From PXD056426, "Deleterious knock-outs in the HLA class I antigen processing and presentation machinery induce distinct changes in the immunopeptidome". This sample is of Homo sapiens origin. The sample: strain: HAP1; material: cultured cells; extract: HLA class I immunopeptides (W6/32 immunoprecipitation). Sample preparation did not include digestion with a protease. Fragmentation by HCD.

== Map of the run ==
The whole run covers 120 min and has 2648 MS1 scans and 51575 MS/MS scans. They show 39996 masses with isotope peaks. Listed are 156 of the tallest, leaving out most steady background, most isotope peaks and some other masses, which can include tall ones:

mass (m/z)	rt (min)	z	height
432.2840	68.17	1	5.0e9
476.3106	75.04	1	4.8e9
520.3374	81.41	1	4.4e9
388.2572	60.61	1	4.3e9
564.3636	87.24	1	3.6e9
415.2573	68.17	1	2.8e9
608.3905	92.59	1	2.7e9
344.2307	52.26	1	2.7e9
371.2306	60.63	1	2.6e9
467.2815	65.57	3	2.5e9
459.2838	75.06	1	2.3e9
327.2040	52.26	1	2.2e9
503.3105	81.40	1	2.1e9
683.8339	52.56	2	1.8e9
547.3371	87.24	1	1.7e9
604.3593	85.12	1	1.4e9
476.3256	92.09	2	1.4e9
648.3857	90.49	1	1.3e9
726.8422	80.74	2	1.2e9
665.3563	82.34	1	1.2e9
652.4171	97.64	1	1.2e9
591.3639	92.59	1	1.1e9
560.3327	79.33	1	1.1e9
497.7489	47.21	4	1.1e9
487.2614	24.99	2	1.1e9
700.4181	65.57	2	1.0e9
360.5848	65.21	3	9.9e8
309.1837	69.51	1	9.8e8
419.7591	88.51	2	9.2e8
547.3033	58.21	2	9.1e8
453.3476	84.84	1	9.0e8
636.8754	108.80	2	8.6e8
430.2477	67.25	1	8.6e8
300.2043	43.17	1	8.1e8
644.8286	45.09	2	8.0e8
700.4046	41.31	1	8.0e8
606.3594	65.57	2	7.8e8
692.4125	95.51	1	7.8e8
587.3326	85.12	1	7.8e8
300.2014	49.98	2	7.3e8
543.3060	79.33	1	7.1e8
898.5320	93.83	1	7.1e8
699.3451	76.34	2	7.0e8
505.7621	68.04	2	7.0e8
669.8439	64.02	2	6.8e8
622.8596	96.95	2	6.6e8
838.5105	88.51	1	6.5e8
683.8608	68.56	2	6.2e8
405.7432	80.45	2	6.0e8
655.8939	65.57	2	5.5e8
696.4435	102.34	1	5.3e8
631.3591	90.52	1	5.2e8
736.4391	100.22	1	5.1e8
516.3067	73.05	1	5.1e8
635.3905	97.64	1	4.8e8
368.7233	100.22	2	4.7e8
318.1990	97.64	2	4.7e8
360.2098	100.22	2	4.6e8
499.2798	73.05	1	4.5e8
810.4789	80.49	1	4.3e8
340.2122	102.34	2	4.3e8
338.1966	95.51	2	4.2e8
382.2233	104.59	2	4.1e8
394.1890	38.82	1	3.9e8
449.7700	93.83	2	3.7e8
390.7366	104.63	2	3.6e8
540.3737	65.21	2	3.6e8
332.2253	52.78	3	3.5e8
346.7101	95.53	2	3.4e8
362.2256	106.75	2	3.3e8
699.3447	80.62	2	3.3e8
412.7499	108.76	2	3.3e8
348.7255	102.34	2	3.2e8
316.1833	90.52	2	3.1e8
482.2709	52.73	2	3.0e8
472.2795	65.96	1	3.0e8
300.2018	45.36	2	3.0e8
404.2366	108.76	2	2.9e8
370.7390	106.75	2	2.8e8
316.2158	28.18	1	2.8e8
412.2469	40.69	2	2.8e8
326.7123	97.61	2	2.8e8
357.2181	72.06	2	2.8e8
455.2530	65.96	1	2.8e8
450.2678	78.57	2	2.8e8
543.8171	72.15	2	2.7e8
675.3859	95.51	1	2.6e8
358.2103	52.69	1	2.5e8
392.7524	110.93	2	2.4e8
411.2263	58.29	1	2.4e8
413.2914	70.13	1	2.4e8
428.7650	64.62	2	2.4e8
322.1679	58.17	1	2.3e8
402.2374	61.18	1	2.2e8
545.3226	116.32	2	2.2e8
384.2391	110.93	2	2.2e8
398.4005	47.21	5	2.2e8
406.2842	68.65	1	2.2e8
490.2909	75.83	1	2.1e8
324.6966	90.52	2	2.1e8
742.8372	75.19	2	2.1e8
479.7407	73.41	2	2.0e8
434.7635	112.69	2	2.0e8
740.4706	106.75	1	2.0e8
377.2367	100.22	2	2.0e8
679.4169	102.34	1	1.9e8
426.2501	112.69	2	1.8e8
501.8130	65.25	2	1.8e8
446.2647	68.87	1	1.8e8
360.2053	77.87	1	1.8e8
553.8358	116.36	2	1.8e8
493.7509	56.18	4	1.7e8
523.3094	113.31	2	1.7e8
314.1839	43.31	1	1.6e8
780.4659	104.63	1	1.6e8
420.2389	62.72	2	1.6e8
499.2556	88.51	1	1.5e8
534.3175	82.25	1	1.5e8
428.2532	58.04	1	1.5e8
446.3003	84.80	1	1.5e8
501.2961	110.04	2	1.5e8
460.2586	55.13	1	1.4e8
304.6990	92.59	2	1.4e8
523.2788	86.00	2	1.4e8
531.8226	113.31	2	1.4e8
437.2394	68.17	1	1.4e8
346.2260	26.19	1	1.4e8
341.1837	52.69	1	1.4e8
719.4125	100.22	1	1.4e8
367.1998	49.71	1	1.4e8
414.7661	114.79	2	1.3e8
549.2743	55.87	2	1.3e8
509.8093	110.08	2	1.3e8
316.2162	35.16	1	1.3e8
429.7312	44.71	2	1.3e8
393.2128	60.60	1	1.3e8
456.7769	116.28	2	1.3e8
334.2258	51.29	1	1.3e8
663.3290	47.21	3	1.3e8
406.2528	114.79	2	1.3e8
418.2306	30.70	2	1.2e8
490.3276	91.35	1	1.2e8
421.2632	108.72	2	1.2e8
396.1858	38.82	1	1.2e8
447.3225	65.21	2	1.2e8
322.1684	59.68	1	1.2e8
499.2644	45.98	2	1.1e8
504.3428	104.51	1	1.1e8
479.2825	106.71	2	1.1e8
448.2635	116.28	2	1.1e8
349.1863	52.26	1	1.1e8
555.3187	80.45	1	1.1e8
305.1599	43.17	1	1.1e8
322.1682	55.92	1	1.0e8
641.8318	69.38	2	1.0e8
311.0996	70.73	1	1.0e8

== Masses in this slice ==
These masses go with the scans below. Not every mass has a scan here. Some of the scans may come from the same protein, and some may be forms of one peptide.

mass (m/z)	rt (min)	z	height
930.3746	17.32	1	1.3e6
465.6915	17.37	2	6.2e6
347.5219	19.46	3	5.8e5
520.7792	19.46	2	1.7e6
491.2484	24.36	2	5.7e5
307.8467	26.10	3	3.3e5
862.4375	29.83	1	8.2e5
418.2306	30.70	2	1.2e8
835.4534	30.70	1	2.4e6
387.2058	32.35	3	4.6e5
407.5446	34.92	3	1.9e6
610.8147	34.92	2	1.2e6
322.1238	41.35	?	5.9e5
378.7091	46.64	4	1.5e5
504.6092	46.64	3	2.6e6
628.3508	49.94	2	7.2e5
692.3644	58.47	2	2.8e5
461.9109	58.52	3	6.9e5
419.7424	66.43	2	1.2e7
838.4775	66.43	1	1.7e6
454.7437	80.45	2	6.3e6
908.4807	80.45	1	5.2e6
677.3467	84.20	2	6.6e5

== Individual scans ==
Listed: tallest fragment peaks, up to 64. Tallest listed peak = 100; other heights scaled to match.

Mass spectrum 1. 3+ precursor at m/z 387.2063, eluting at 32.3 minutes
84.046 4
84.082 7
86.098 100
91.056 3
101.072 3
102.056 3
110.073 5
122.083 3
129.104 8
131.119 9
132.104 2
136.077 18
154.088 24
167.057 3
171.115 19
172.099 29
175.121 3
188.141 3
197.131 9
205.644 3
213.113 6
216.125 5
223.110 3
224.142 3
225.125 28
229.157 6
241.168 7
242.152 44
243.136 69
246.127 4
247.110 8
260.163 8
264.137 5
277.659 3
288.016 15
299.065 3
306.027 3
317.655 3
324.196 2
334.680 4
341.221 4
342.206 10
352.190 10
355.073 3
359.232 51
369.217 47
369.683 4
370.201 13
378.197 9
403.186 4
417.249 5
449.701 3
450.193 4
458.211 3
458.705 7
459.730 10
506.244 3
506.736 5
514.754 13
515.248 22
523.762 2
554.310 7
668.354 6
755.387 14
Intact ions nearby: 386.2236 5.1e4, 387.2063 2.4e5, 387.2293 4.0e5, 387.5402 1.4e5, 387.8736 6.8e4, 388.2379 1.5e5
Explained peaks: y1 at 132.104 | y3 at 417.249 | y4 at 554.310 | y4^2 at 277.659 | y5 at 668.354 | y5^2 at 334.680 | y6 at 755.387 | y6^2 at 378.197 | y7^2 at 459.730 | y8^2 at 523.762 | b2 at 242.152 | b8^2 at 514.754 | y2-H2O at 243.136 | y6-NH3^2 at 369.683 | y8-NH3^2 at 515.248 | b2-H2O at 224.142 | b2-NH3 at 225.125 | b8-NH3^2 at 506.244 | immonium E-H2O at 84.046 | immonium L/I at 86.098 | immonium Q at 101.072 | immonium E at 102.056 | immonium H at 110.073 | immonium Y at 136.077
Proposed sequence: IQYSNHREL
Estimated confidence: high
Source protein: Polypyrimidine tract-binding protein 3 (PTBP3, O95758)

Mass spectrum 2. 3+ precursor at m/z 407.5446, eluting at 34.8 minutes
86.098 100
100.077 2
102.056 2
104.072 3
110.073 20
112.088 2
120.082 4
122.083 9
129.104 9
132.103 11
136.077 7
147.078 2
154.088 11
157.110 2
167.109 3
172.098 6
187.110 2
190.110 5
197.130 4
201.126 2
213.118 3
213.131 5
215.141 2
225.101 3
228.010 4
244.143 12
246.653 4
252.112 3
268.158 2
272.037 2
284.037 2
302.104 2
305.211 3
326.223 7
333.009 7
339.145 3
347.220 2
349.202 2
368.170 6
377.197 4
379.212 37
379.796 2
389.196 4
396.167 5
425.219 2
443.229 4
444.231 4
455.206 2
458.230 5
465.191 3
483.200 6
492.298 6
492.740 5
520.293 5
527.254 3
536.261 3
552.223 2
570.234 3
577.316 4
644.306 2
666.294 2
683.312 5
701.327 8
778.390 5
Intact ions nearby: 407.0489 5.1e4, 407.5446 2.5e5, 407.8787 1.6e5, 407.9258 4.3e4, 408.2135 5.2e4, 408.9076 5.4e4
Explained peaks: y1 at 132.103 | y4 at 443.229 | y6 at 644.306 | y7 at 701.327 | b2 at 244.143 | b4 at 520.293 | b5 at 577.316 | b7 at 778.390 | b8^2 at 458.230 | y2-H2O at 201.126 | y4-H2O at 425.219 | y7-H2O at 683.312 | b3-H2O at 389.196 | b9-H2O^2 at 492.740 | b10-H2O^2 at 536.261 | a3 at 379.212 | a4 at 492.298 | HS internal at 225.101 | NH internal at 252.112 | SNH internal at 339.145 | GSNH internal at 396.167 | immonium L/I at 86.098 | immonium H at 110.073 | immonium R-NH3 at 112.088 | immonium Y at 136.077
Proposed sequence: RSYIGSNHSSL
Estimated confidence: high
Source protein: Coxsackievirus and adenovirus receptor (CXADR, P78310)

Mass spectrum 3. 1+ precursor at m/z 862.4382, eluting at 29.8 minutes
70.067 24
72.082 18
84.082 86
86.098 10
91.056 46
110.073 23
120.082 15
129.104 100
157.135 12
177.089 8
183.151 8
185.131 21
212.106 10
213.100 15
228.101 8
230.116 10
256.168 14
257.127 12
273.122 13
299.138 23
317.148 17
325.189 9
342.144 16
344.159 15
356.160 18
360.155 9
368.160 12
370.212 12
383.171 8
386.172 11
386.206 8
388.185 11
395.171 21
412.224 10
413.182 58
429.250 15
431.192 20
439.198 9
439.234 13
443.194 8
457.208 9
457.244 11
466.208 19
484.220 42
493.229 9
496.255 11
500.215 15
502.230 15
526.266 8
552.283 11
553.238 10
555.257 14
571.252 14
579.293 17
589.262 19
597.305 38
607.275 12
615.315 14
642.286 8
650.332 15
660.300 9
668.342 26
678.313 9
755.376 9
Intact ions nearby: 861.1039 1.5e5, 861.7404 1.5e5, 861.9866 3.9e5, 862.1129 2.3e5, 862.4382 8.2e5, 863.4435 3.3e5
Explained peaks: y2 at 177.089 | y6 at 493.229 | y8 at 607.275 | y9 at 678.313 | b2 at 185.131 | b3 at 256.168 | b5 at 370.212 | b6 at 457.244 | b8 at 615.315 | y3-H2O at 230.116 | y5-H2O at 388.185 | y8-H2O at 589.262 | y9-H2O at 660.300 | b6-H2O at 439.234 | b7-H2O at 496.255 | b8-H2O at 597.305 | b9-H2O at 668.342 | b10-H2O at 755.376 | a2 at 157.135 | a6 at 429.250 | AGGS internal at 273.122 | SGTA internal at 317.148 | immonium L/I at 86.098
Proposed sequence: ALAGGSGTASA
Estimated confidence: high
Source protein: Transmembrane protein 59 (TMEM59, Q9BXS4)

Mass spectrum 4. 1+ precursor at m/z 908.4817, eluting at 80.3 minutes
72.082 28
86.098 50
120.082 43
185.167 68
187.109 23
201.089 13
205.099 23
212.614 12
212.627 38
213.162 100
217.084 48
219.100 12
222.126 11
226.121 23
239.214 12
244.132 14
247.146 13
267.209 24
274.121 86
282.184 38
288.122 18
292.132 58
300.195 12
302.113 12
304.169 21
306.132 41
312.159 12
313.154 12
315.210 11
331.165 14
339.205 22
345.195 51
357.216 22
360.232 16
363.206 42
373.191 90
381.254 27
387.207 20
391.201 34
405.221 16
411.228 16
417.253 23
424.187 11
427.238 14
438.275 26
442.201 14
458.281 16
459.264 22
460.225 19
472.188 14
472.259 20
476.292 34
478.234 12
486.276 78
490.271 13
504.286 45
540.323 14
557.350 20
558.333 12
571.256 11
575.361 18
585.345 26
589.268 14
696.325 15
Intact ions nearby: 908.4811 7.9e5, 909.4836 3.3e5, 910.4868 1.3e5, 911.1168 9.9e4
Explained peaks: y2 at 219.100 | y3 at 306.132 | y7 at 696.325 | b2 at 213.162 | b3 at 360.232 | b4 at 417.253 | b5 at 504.286 | y2-H2O at 201.089 | y3-H2O at 288.122 | b5-H2O at 486.276 | b6-H2O at 585.345 | a2 at 185.167 | a5 at 476.292 | GSV-H2O internal at 226.121 | GSV internal at 244.132 | FGS-H2O internal at 274.121 | FGS internal at 292.132 | VFG internal at 304.169 | GSVS internal at 331.165 | VFGS internal at 391.201 | immonium V at 72.082 | immonium L/I at 86.098 | immonium F at 120.082
Proposed sequence: LVFGSVSEA
Estimated confidence: high
Source protein: PAT complex subunit CCDC47 (CCDC47, Q96A33)

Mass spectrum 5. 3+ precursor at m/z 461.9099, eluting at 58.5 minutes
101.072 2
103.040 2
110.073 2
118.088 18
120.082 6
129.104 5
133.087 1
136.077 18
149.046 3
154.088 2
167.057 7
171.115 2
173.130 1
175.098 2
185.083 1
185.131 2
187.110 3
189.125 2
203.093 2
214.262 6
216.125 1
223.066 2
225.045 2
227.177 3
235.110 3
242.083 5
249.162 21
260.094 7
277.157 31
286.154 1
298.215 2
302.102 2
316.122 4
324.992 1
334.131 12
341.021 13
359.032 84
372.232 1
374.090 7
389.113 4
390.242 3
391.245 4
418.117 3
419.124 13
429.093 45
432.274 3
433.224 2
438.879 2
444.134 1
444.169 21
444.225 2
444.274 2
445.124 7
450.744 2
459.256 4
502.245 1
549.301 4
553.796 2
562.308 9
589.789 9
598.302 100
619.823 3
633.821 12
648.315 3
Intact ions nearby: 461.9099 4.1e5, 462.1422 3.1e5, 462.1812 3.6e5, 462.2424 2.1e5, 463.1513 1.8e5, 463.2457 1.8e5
Explained peaks: y1 at 118.088 | y2 at 189.125 | b2 at 286.154 | b3 at 433.224 | b5 at 648.315 | b7^2 at 459.256 | b9^2 at 598.302 | b10^2 at 633.821 | y2-H2O at 171.115 | b4-H2O at 502.245 | b7-NH3^2 at 450.744 | b9-NH3^2 at 589.789 | immonium Q at 101.072 | immonium F at 120.082 | immonium Y at 136.077
Proposed sequence: REFSQIRYDAV
Estimated confidence: high
Source protein: Cytochrome c oxidase assembly protein COX16 homolog, mitochondrial (COX16, Q9P0S2)

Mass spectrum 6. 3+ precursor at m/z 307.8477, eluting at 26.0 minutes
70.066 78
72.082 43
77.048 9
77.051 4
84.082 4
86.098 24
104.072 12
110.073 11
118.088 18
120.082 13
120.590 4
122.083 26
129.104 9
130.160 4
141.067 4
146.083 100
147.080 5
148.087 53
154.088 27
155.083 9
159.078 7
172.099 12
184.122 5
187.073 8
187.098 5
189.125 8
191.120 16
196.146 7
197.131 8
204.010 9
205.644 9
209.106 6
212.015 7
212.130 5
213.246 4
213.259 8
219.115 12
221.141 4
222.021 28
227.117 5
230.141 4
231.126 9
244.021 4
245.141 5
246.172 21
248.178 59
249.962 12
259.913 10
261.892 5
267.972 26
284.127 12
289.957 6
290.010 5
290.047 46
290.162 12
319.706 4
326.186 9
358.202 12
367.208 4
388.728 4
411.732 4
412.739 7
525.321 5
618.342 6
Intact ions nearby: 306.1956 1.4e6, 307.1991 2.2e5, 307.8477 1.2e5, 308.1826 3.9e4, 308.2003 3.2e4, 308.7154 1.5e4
Explained peaks: y1 at 118.088 | y2 at 189.125 | y3 at 326.186 | y5 at 525.321 | y6^2 at 319.706 | y8^2 at 412.739 | b2 at 155.083 | b3 at 284.127 | b7^2 at 367.208 | b6-NH3^2 at 290.162 | b7-H2O^2 at 358.202 | immonium P at 70.066 | immonium V at 72.082 | immonium K-NH3 at 84.082 | immonium L/I at 86.098 | immonium H at 110.073
Proposed sequence: PGELAKHAV
Estimated confidence: high
Source protein: Histone H2B type 1-C/E/F/G/I (H2BC4, P62807) (or a close relative)

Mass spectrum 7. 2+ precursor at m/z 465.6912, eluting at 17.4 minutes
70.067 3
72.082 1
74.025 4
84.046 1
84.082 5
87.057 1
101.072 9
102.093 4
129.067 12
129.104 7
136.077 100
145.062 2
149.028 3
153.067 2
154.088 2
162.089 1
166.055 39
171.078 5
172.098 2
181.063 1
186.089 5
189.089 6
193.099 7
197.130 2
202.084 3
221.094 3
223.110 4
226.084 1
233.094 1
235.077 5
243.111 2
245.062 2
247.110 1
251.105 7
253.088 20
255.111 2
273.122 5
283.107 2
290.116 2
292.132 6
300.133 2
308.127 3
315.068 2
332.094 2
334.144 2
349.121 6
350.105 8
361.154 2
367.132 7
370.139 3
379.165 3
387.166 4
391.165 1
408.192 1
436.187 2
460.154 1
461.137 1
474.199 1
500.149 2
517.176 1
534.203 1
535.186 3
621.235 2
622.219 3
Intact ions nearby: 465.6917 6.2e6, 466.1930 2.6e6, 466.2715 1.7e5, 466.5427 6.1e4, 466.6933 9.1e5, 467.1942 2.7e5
Explained peaks: y1 at 166.055 | y2 at 253.088 | y3 at 367.132 | b2 at 129.067 | b3 at 292.132 | b4 at 379.165 | b5 at 436.187 | y2-CH4SO at 189.089 | y2-H2O at 235.077 | y3-H2O at 349.121 | y3-NH3 at 350.105 | y5-H2O at 534.203 | y5-NH3 at 535.186 | y6-H2O at 621.235 | y6-NH3 at 622.219 | b4-H2O at 361.154 | a2 at 101.072 | a5 at 408.192 | SG internal at 145.062 | GQ internal at 186.089 | GY-CO internal at 193.099 | NS internal at 202.084 | GY internal at 221.094 | YS-CO internal at 223.110 | YS-H2O internal at 233.094 | QN internal at 243.111 | YS internal at 251.105 | SGQ-H2O internal at 255.111 | SGQ internal at 273.122 | GYS-H2O internal at 290.116 | GQN internal at 300.133 | GYS internal at 308.127 | SGQN internal at 387.166 | immonium Q-NH3 at 84.046 | immonium N at 87.057 | immonium Y at 136.077
Proposed sequence: AGYSGQNSM[Oxidation]
Estimated confidence: high
Source protein: Heterogeneous nuclear ribonucleoprotein F (HNRNPF, P52597)

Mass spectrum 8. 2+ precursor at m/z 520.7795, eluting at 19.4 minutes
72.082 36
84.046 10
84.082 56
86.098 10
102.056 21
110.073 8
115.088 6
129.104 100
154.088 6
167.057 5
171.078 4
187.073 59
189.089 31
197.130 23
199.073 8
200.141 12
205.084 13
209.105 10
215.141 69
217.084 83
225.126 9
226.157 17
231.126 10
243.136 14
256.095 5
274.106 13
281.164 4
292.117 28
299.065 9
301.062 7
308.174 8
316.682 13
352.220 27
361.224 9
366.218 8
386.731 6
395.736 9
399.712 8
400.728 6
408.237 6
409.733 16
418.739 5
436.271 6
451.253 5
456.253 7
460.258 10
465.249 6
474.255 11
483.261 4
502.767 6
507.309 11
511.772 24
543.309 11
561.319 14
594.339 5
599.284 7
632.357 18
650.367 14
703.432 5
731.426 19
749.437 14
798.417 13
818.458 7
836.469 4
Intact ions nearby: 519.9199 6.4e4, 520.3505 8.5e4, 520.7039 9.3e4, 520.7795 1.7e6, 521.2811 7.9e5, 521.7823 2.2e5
Explained peaks: y2 at 205.084 | y3 at 292.117 | y6 at 599.284 | y8 at 798.417 | y8^2 at 399.712 | y9^2 at 456.253 | b2 at 243.136 | b6 at 650.367 | b7 at 749.437 | b8 at 836.469 | b8^2 at 418.739 | b9^2 at 483.261 | y2-H2O at 187.073 | y3-H2O at 274.106 | b2-H2O at 225.126 | b5-H2O at 561.319 | b5-H2O^2 at 281.164 | b6-H2O at 632.357 | b6-H2O^2 at 316.682 | b7-H2O at 731.426 | b7-H2O^2 at 366.218 | b8-H2O at 818.458 | b8-H2O^2 at 409.733 | b9-H2O^2 at 474.255 | a1 at 102.056 | a2 at 215.141 | p-H2O^2 at 511.772 | SE-CO internal at 189.089 | SE-H2O internal at 199.073 | AK internal at 200.141 | HA internal at 209.105 | SE internal at 217.084 | HAV internal at 308.174 | AKHA internal at 408.237 | KHAV internal at 436.271 | immonium V at 72.082 | immonium E-H2O at 84.046 | immonium K-NH3 at 84.082 | immonium L/I at 86.098 | immonium H at 110.073
Proposed sequence: ELAKHAVSEG
Estimated confidence: high
Source protein: Histone H2B type 1-C/E/F/G/I (H2BC4, P62807) (or a close relative)

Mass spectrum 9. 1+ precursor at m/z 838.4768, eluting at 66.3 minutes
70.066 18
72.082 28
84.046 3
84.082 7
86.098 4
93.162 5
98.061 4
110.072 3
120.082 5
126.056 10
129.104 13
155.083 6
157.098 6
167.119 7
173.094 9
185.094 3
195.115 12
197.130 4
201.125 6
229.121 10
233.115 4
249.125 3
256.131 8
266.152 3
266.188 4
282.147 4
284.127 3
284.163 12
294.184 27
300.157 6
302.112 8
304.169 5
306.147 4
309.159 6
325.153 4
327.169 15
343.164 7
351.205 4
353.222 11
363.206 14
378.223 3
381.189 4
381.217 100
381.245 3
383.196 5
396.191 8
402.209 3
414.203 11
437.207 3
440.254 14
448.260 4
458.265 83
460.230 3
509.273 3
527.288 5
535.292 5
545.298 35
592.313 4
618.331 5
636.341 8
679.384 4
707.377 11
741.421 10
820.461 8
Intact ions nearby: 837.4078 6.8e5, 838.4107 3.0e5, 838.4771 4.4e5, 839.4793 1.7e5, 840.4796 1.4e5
Explained peaks: y5 at 458.265 | y6 at 545.298 | y8 at 741.421 | b2 at 195.115 | b3 at 294.184 | b4 at 381.217 | b6 at 535.292 | b7 at 636.341 | b8 at 707.377 | y5-H2O at 440.254 | y6-H2O at 527.288 | b4-H2O at 363.206 | b7-H2O at 618.331 | a2 at 167.119 | a3 at 266.188 | a4 at 353.222 | a8 at 679.384 | p-H2O at 820.461 | PG internal at 155.083 | SP-CO internal at 157.098 | TA internal at 173.094 | SP internal at 185.094 | PV internal at 197.130 | PGT internal at 256.131 | PVS-H2O internal at 266.152 | PVS internal at 284.163 | PGTA internal at 327.169 | SPGT internal at 343.164 | immonium P at 70.066 | immonium V at 72.082 | immonium L/I at 86.098
Proposed sequence: PPVSPGTAL
Estimated confidence: high
Source protein: High mobility group protein HMG-I/HMG-Y (HMGA1, P17096)

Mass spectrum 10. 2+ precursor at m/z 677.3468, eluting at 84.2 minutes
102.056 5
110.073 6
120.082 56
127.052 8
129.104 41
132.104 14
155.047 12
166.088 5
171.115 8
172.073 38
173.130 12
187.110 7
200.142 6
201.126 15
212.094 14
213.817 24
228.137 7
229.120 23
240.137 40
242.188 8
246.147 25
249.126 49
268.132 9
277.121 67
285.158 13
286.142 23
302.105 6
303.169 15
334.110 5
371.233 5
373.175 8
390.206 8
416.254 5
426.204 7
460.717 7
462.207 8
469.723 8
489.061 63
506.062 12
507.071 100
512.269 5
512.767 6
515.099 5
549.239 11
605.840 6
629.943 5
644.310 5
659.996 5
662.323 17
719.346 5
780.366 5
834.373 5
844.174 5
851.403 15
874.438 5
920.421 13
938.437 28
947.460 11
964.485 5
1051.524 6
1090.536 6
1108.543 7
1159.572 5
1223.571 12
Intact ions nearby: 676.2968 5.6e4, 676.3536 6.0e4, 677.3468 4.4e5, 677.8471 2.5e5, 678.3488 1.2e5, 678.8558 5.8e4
Explained peaks: y1 at 132.104 | y2 at 246.147 | y3 at 303.169 | y4 at 416.254 | y9 at 964.485 | b2 at 277.121 | b3 at 390.206 | b6 at 780.366 | b7 at 851.403 | b7^2 at 426.204 | b8 at 938.437 | b8^2 at 469.723 | b9 at 1051.524 | b10 at 1108.543 | y2-H2O at 228.137 | y2-NH3 at 229.120 | y3-H2O at 285.158 | y3-NH3 at 286.142 | y9-NH3 at 947.460 | b7-NH3 at 834.373 | b8-CH4SO at 874.438 | b8-H2O at 920.421 | b8-H2O^2 at 460.717 | b10-H2O at 1090.536 | a2 at 249.126 | LG internal at 171.115 | GN internal at 172.073 | SL-CO internal at 173.130 | SL internal at 201.126 | IK internal at 242.188 | M[Oxidation]DA internal at 334.110 | EIK internal at 371.233 | KM[Oxidation]DA internal at 462.207 | immonium E at 102.056 | immonium F at 120.082
Proposed sequence: FEIKM[Oxidation]DASLGNL
Estimated confidence: high
Source protein: Protein FAM3C (FAM3C, Q92520)

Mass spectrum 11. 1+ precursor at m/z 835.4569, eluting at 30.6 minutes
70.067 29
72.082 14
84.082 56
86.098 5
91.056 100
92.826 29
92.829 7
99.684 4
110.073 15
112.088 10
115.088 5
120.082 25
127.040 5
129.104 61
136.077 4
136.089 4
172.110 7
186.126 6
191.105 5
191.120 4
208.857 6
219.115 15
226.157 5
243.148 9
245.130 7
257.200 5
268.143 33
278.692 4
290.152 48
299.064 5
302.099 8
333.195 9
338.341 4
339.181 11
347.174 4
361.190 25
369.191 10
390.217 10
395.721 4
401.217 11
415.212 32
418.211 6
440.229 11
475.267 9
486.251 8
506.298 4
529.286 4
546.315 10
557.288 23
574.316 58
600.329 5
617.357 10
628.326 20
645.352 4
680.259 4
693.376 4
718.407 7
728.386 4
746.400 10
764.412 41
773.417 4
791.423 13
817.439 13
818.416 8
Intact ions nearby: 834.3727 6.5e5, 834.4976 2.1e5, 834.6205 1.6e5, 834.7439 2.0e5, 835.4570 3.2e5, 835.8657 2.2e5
Explained peaks: y2 at 191.105 | y5 at 475.267 | y7 at 693.376 | y8 at 764.412 | b3 at 290.152 | b4 at 361.190 | b5 at 418.211 | b6 at 574.316 | b7 at 645.352 | b8 at 746.400 | y4-NH3 at 401.217 | b6-NH3 at 557.288 | b7-NH3 at 628.326 | b8-H2O at 728.386 | a2 at 115.088 | a4 at 333.195 | a5 at 390.217 | a6 at 546.315 | a7 at 617.357 | a8 at 718.407 | p-H2O at 817.439 | p-NH3 at 818.416 | AFAG internal at 347.174 | immonium R-NH3 at 112.088 | immonium F at 120.082
Proposed sequence: AAFAGRATA
Estimated confidence: high
Source protein: Beta-hexosaminidase subunit alpha (HEXA, P06865)

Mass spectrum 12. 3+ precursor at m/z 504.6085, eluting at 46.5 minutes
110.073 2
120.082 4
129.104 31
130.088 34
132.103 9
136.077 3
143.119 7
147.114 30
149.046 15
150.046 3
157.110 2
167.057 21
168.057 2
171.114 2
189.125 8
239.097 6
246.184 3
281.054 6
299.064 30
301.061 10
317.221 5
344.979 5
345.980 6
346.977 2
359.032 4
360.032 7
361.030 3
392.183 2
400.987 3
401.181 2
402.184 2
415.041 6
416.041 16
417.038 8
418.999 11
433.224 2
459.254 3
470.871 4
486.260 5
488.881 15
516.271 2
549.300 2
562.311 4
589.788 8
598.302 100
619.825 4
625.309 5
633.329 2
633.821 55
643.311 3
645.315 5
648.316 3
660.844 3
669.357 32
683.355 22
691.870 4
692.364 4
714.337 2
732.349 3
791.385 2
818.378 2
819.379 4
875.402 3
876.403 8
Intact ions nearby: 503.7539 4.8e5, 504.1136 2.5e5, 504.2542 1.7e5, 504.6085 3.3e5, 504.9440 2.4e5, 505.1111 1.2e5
Compared with scan 5, the neutral mass is about 128.10 Da heavier. The peaks in common include scan 5's b3, b5, b7^2, b9^2 and b10^2. Moved by the same mass: scan 5's y1 to 246.184 (y2 here), y2 to 317.221 (y3 here).
Explained peaks: y1 at 147.114 | y2 at 246.184 | y3 at 317.221 | b3 at 433.224 | b5 at 648.316 | b7^2 at 459.254 | b9^2 at 598.302 | b10^2 at 633.821 | b11^2 at 683.355 | y1-H2O at 129.104 | y1-NH3 at 130.088 | y11-H2O^2 at 669.357 | b9-NH3^2 at 589.788 | b10-NH3^2 at 625.309 | AV-CO internal at 143.119 | AV internal at 171.114 | immonium F at 120.082 | immonium Y at 136.077
Proposed sequence: REFSQIRYDAVK
Estimated confidence: high
Source protein: Cytochrome c oxidase assembly protein COX16 homolog, mitochondrial (COX16, Q9P0S2)

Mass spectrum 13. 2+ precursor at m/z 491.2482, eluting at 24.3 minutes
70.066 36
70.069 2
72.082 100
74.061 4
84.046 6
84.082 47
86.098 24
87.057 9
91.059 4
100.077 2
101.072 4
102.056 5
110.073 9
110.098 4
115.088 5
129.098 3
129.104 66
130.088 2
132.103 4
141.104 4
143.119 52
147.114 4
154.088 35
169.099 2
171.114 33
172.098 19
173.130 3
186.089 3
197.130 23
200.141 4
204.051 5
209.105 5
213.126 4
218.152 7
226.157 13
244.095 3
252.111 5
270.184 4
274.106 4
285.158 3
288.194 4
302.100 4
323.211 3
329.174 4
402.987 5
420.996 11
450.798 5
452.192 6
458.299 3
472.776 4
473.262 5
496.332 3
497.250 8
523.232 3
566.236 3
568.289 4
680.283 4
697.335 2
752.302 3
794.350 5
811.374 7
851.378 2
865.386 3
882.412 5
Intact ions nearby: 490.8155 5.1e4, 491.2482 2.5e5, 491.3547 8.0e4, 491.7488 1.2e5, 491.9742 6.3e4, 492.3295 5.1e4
Explained peaks: y1 at 132.103 | y4 at 497.250 | y5 at 568.289 | y6 at 697.335 | y7 at 811.374 | y8 at 882.412 | b2 at 171.114 | b3 at 285.158 | y7-NH3 at 794.350 | y8-NH3 at 865.386 | a2 at 143.119 | NEAH internal at 452.192 | immonium V at 72.082 | immonium E-H2O at 84.046 | immonium L/I at 86.098 | immonium N at 87.057 | immonium E at 102.056 | immonium H at 110.073
Proposed sequence: VANEAHNNL
Estimated confidence: high
Source protein: Calmodulin-regulated spectrin-associated protein 3 (CAMSAP3, Q9P1Y5)

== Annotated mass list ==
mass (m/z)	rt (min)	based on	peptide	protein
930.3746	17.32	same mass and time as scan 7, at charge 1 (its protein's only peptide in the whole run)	AGYSGQNSM[Oxidation]	HNRNPF (rests on one peptide)
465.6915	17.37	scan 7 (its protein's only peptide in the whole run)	AGYSGQNSM[Oxidation]	HNRNPF (rests on one peptide)
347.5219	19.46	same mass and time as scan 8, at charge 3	ELAKHAVSEG	H2BC4 (or a close relative)
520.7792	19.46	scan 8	ELAKHAVSEG	H2BC4 (or a close relative)
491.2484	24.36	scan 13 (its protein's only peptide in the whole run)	VANEAHNNL	CAMSAP3 (rests on one peptide)
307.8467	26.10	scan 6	PGELAKHAV	H2BC4 (or a close relative)
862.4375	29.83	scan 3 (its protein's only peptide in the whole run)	ALAGGSGTASA	TMEM59 (rests on one peptide)
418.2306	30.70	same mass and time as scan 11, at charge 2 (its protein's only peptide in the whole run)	AAFAGRATA	HEXA (rests on one peptide)
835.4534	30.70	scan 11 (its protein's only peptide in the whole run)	AAFAGRATA	HEXA (rests on one peptide)
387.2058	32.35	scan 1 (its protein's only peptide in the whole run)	IQYSNHREL	PTBP3 (rests on one peptide)
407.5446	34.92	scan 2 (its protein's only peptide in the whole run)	RSYIGSNHSSL	CXADR (rests on one peptide)
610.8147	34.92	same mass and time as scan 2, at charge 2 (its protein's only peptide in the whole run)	RSYIGSNHSSL	CXADR (rests on one peptide)
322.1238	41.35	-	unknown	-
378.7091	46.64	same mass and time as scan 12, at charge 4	REFSQIRYDAVK	COX16
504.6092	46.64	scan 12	REFSQIRYDAVK	COX16
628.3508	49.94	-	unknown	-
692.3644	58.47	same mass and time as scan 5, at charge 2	REFSQIRYDAV	COX16
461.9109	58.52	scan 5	REFSQIRYDAV	COX16
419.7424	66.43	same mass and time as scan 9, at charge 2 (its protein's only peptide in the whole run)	PPVSPGTAL	HMGA1 (rests on one peptide)
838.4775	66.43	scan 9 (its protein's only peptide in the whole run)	PPVSPGTAL	HMGA1 (rests on one peptide)
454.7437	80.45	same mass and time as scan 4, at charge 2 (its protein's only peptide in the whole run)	LVFGSVSEA	CCDC47 (rests on one peptide)
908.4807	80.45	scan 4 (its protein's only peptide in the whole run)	LVFGSVSEA	CCDC47 (rests on one peptide)
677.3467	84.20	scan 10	FEIKM[Oxidation]DASLGNL	FAM3C

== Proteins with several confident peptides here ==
- Scans 5 and 12: 2 peptides of Cytochrome c oxidase assembly protein COX16 homolog, mitochondrial (COX16, Q9P0S2). These scans cover residues 34-45 of its 106 residues.
- Scans 6 and 8: 2 peptides of Histone H2B type 1-C/E/F/G/I (H2BC4, P62807). These scans cover residues 104-115 of its 126 residues. Each could also come from a close relative.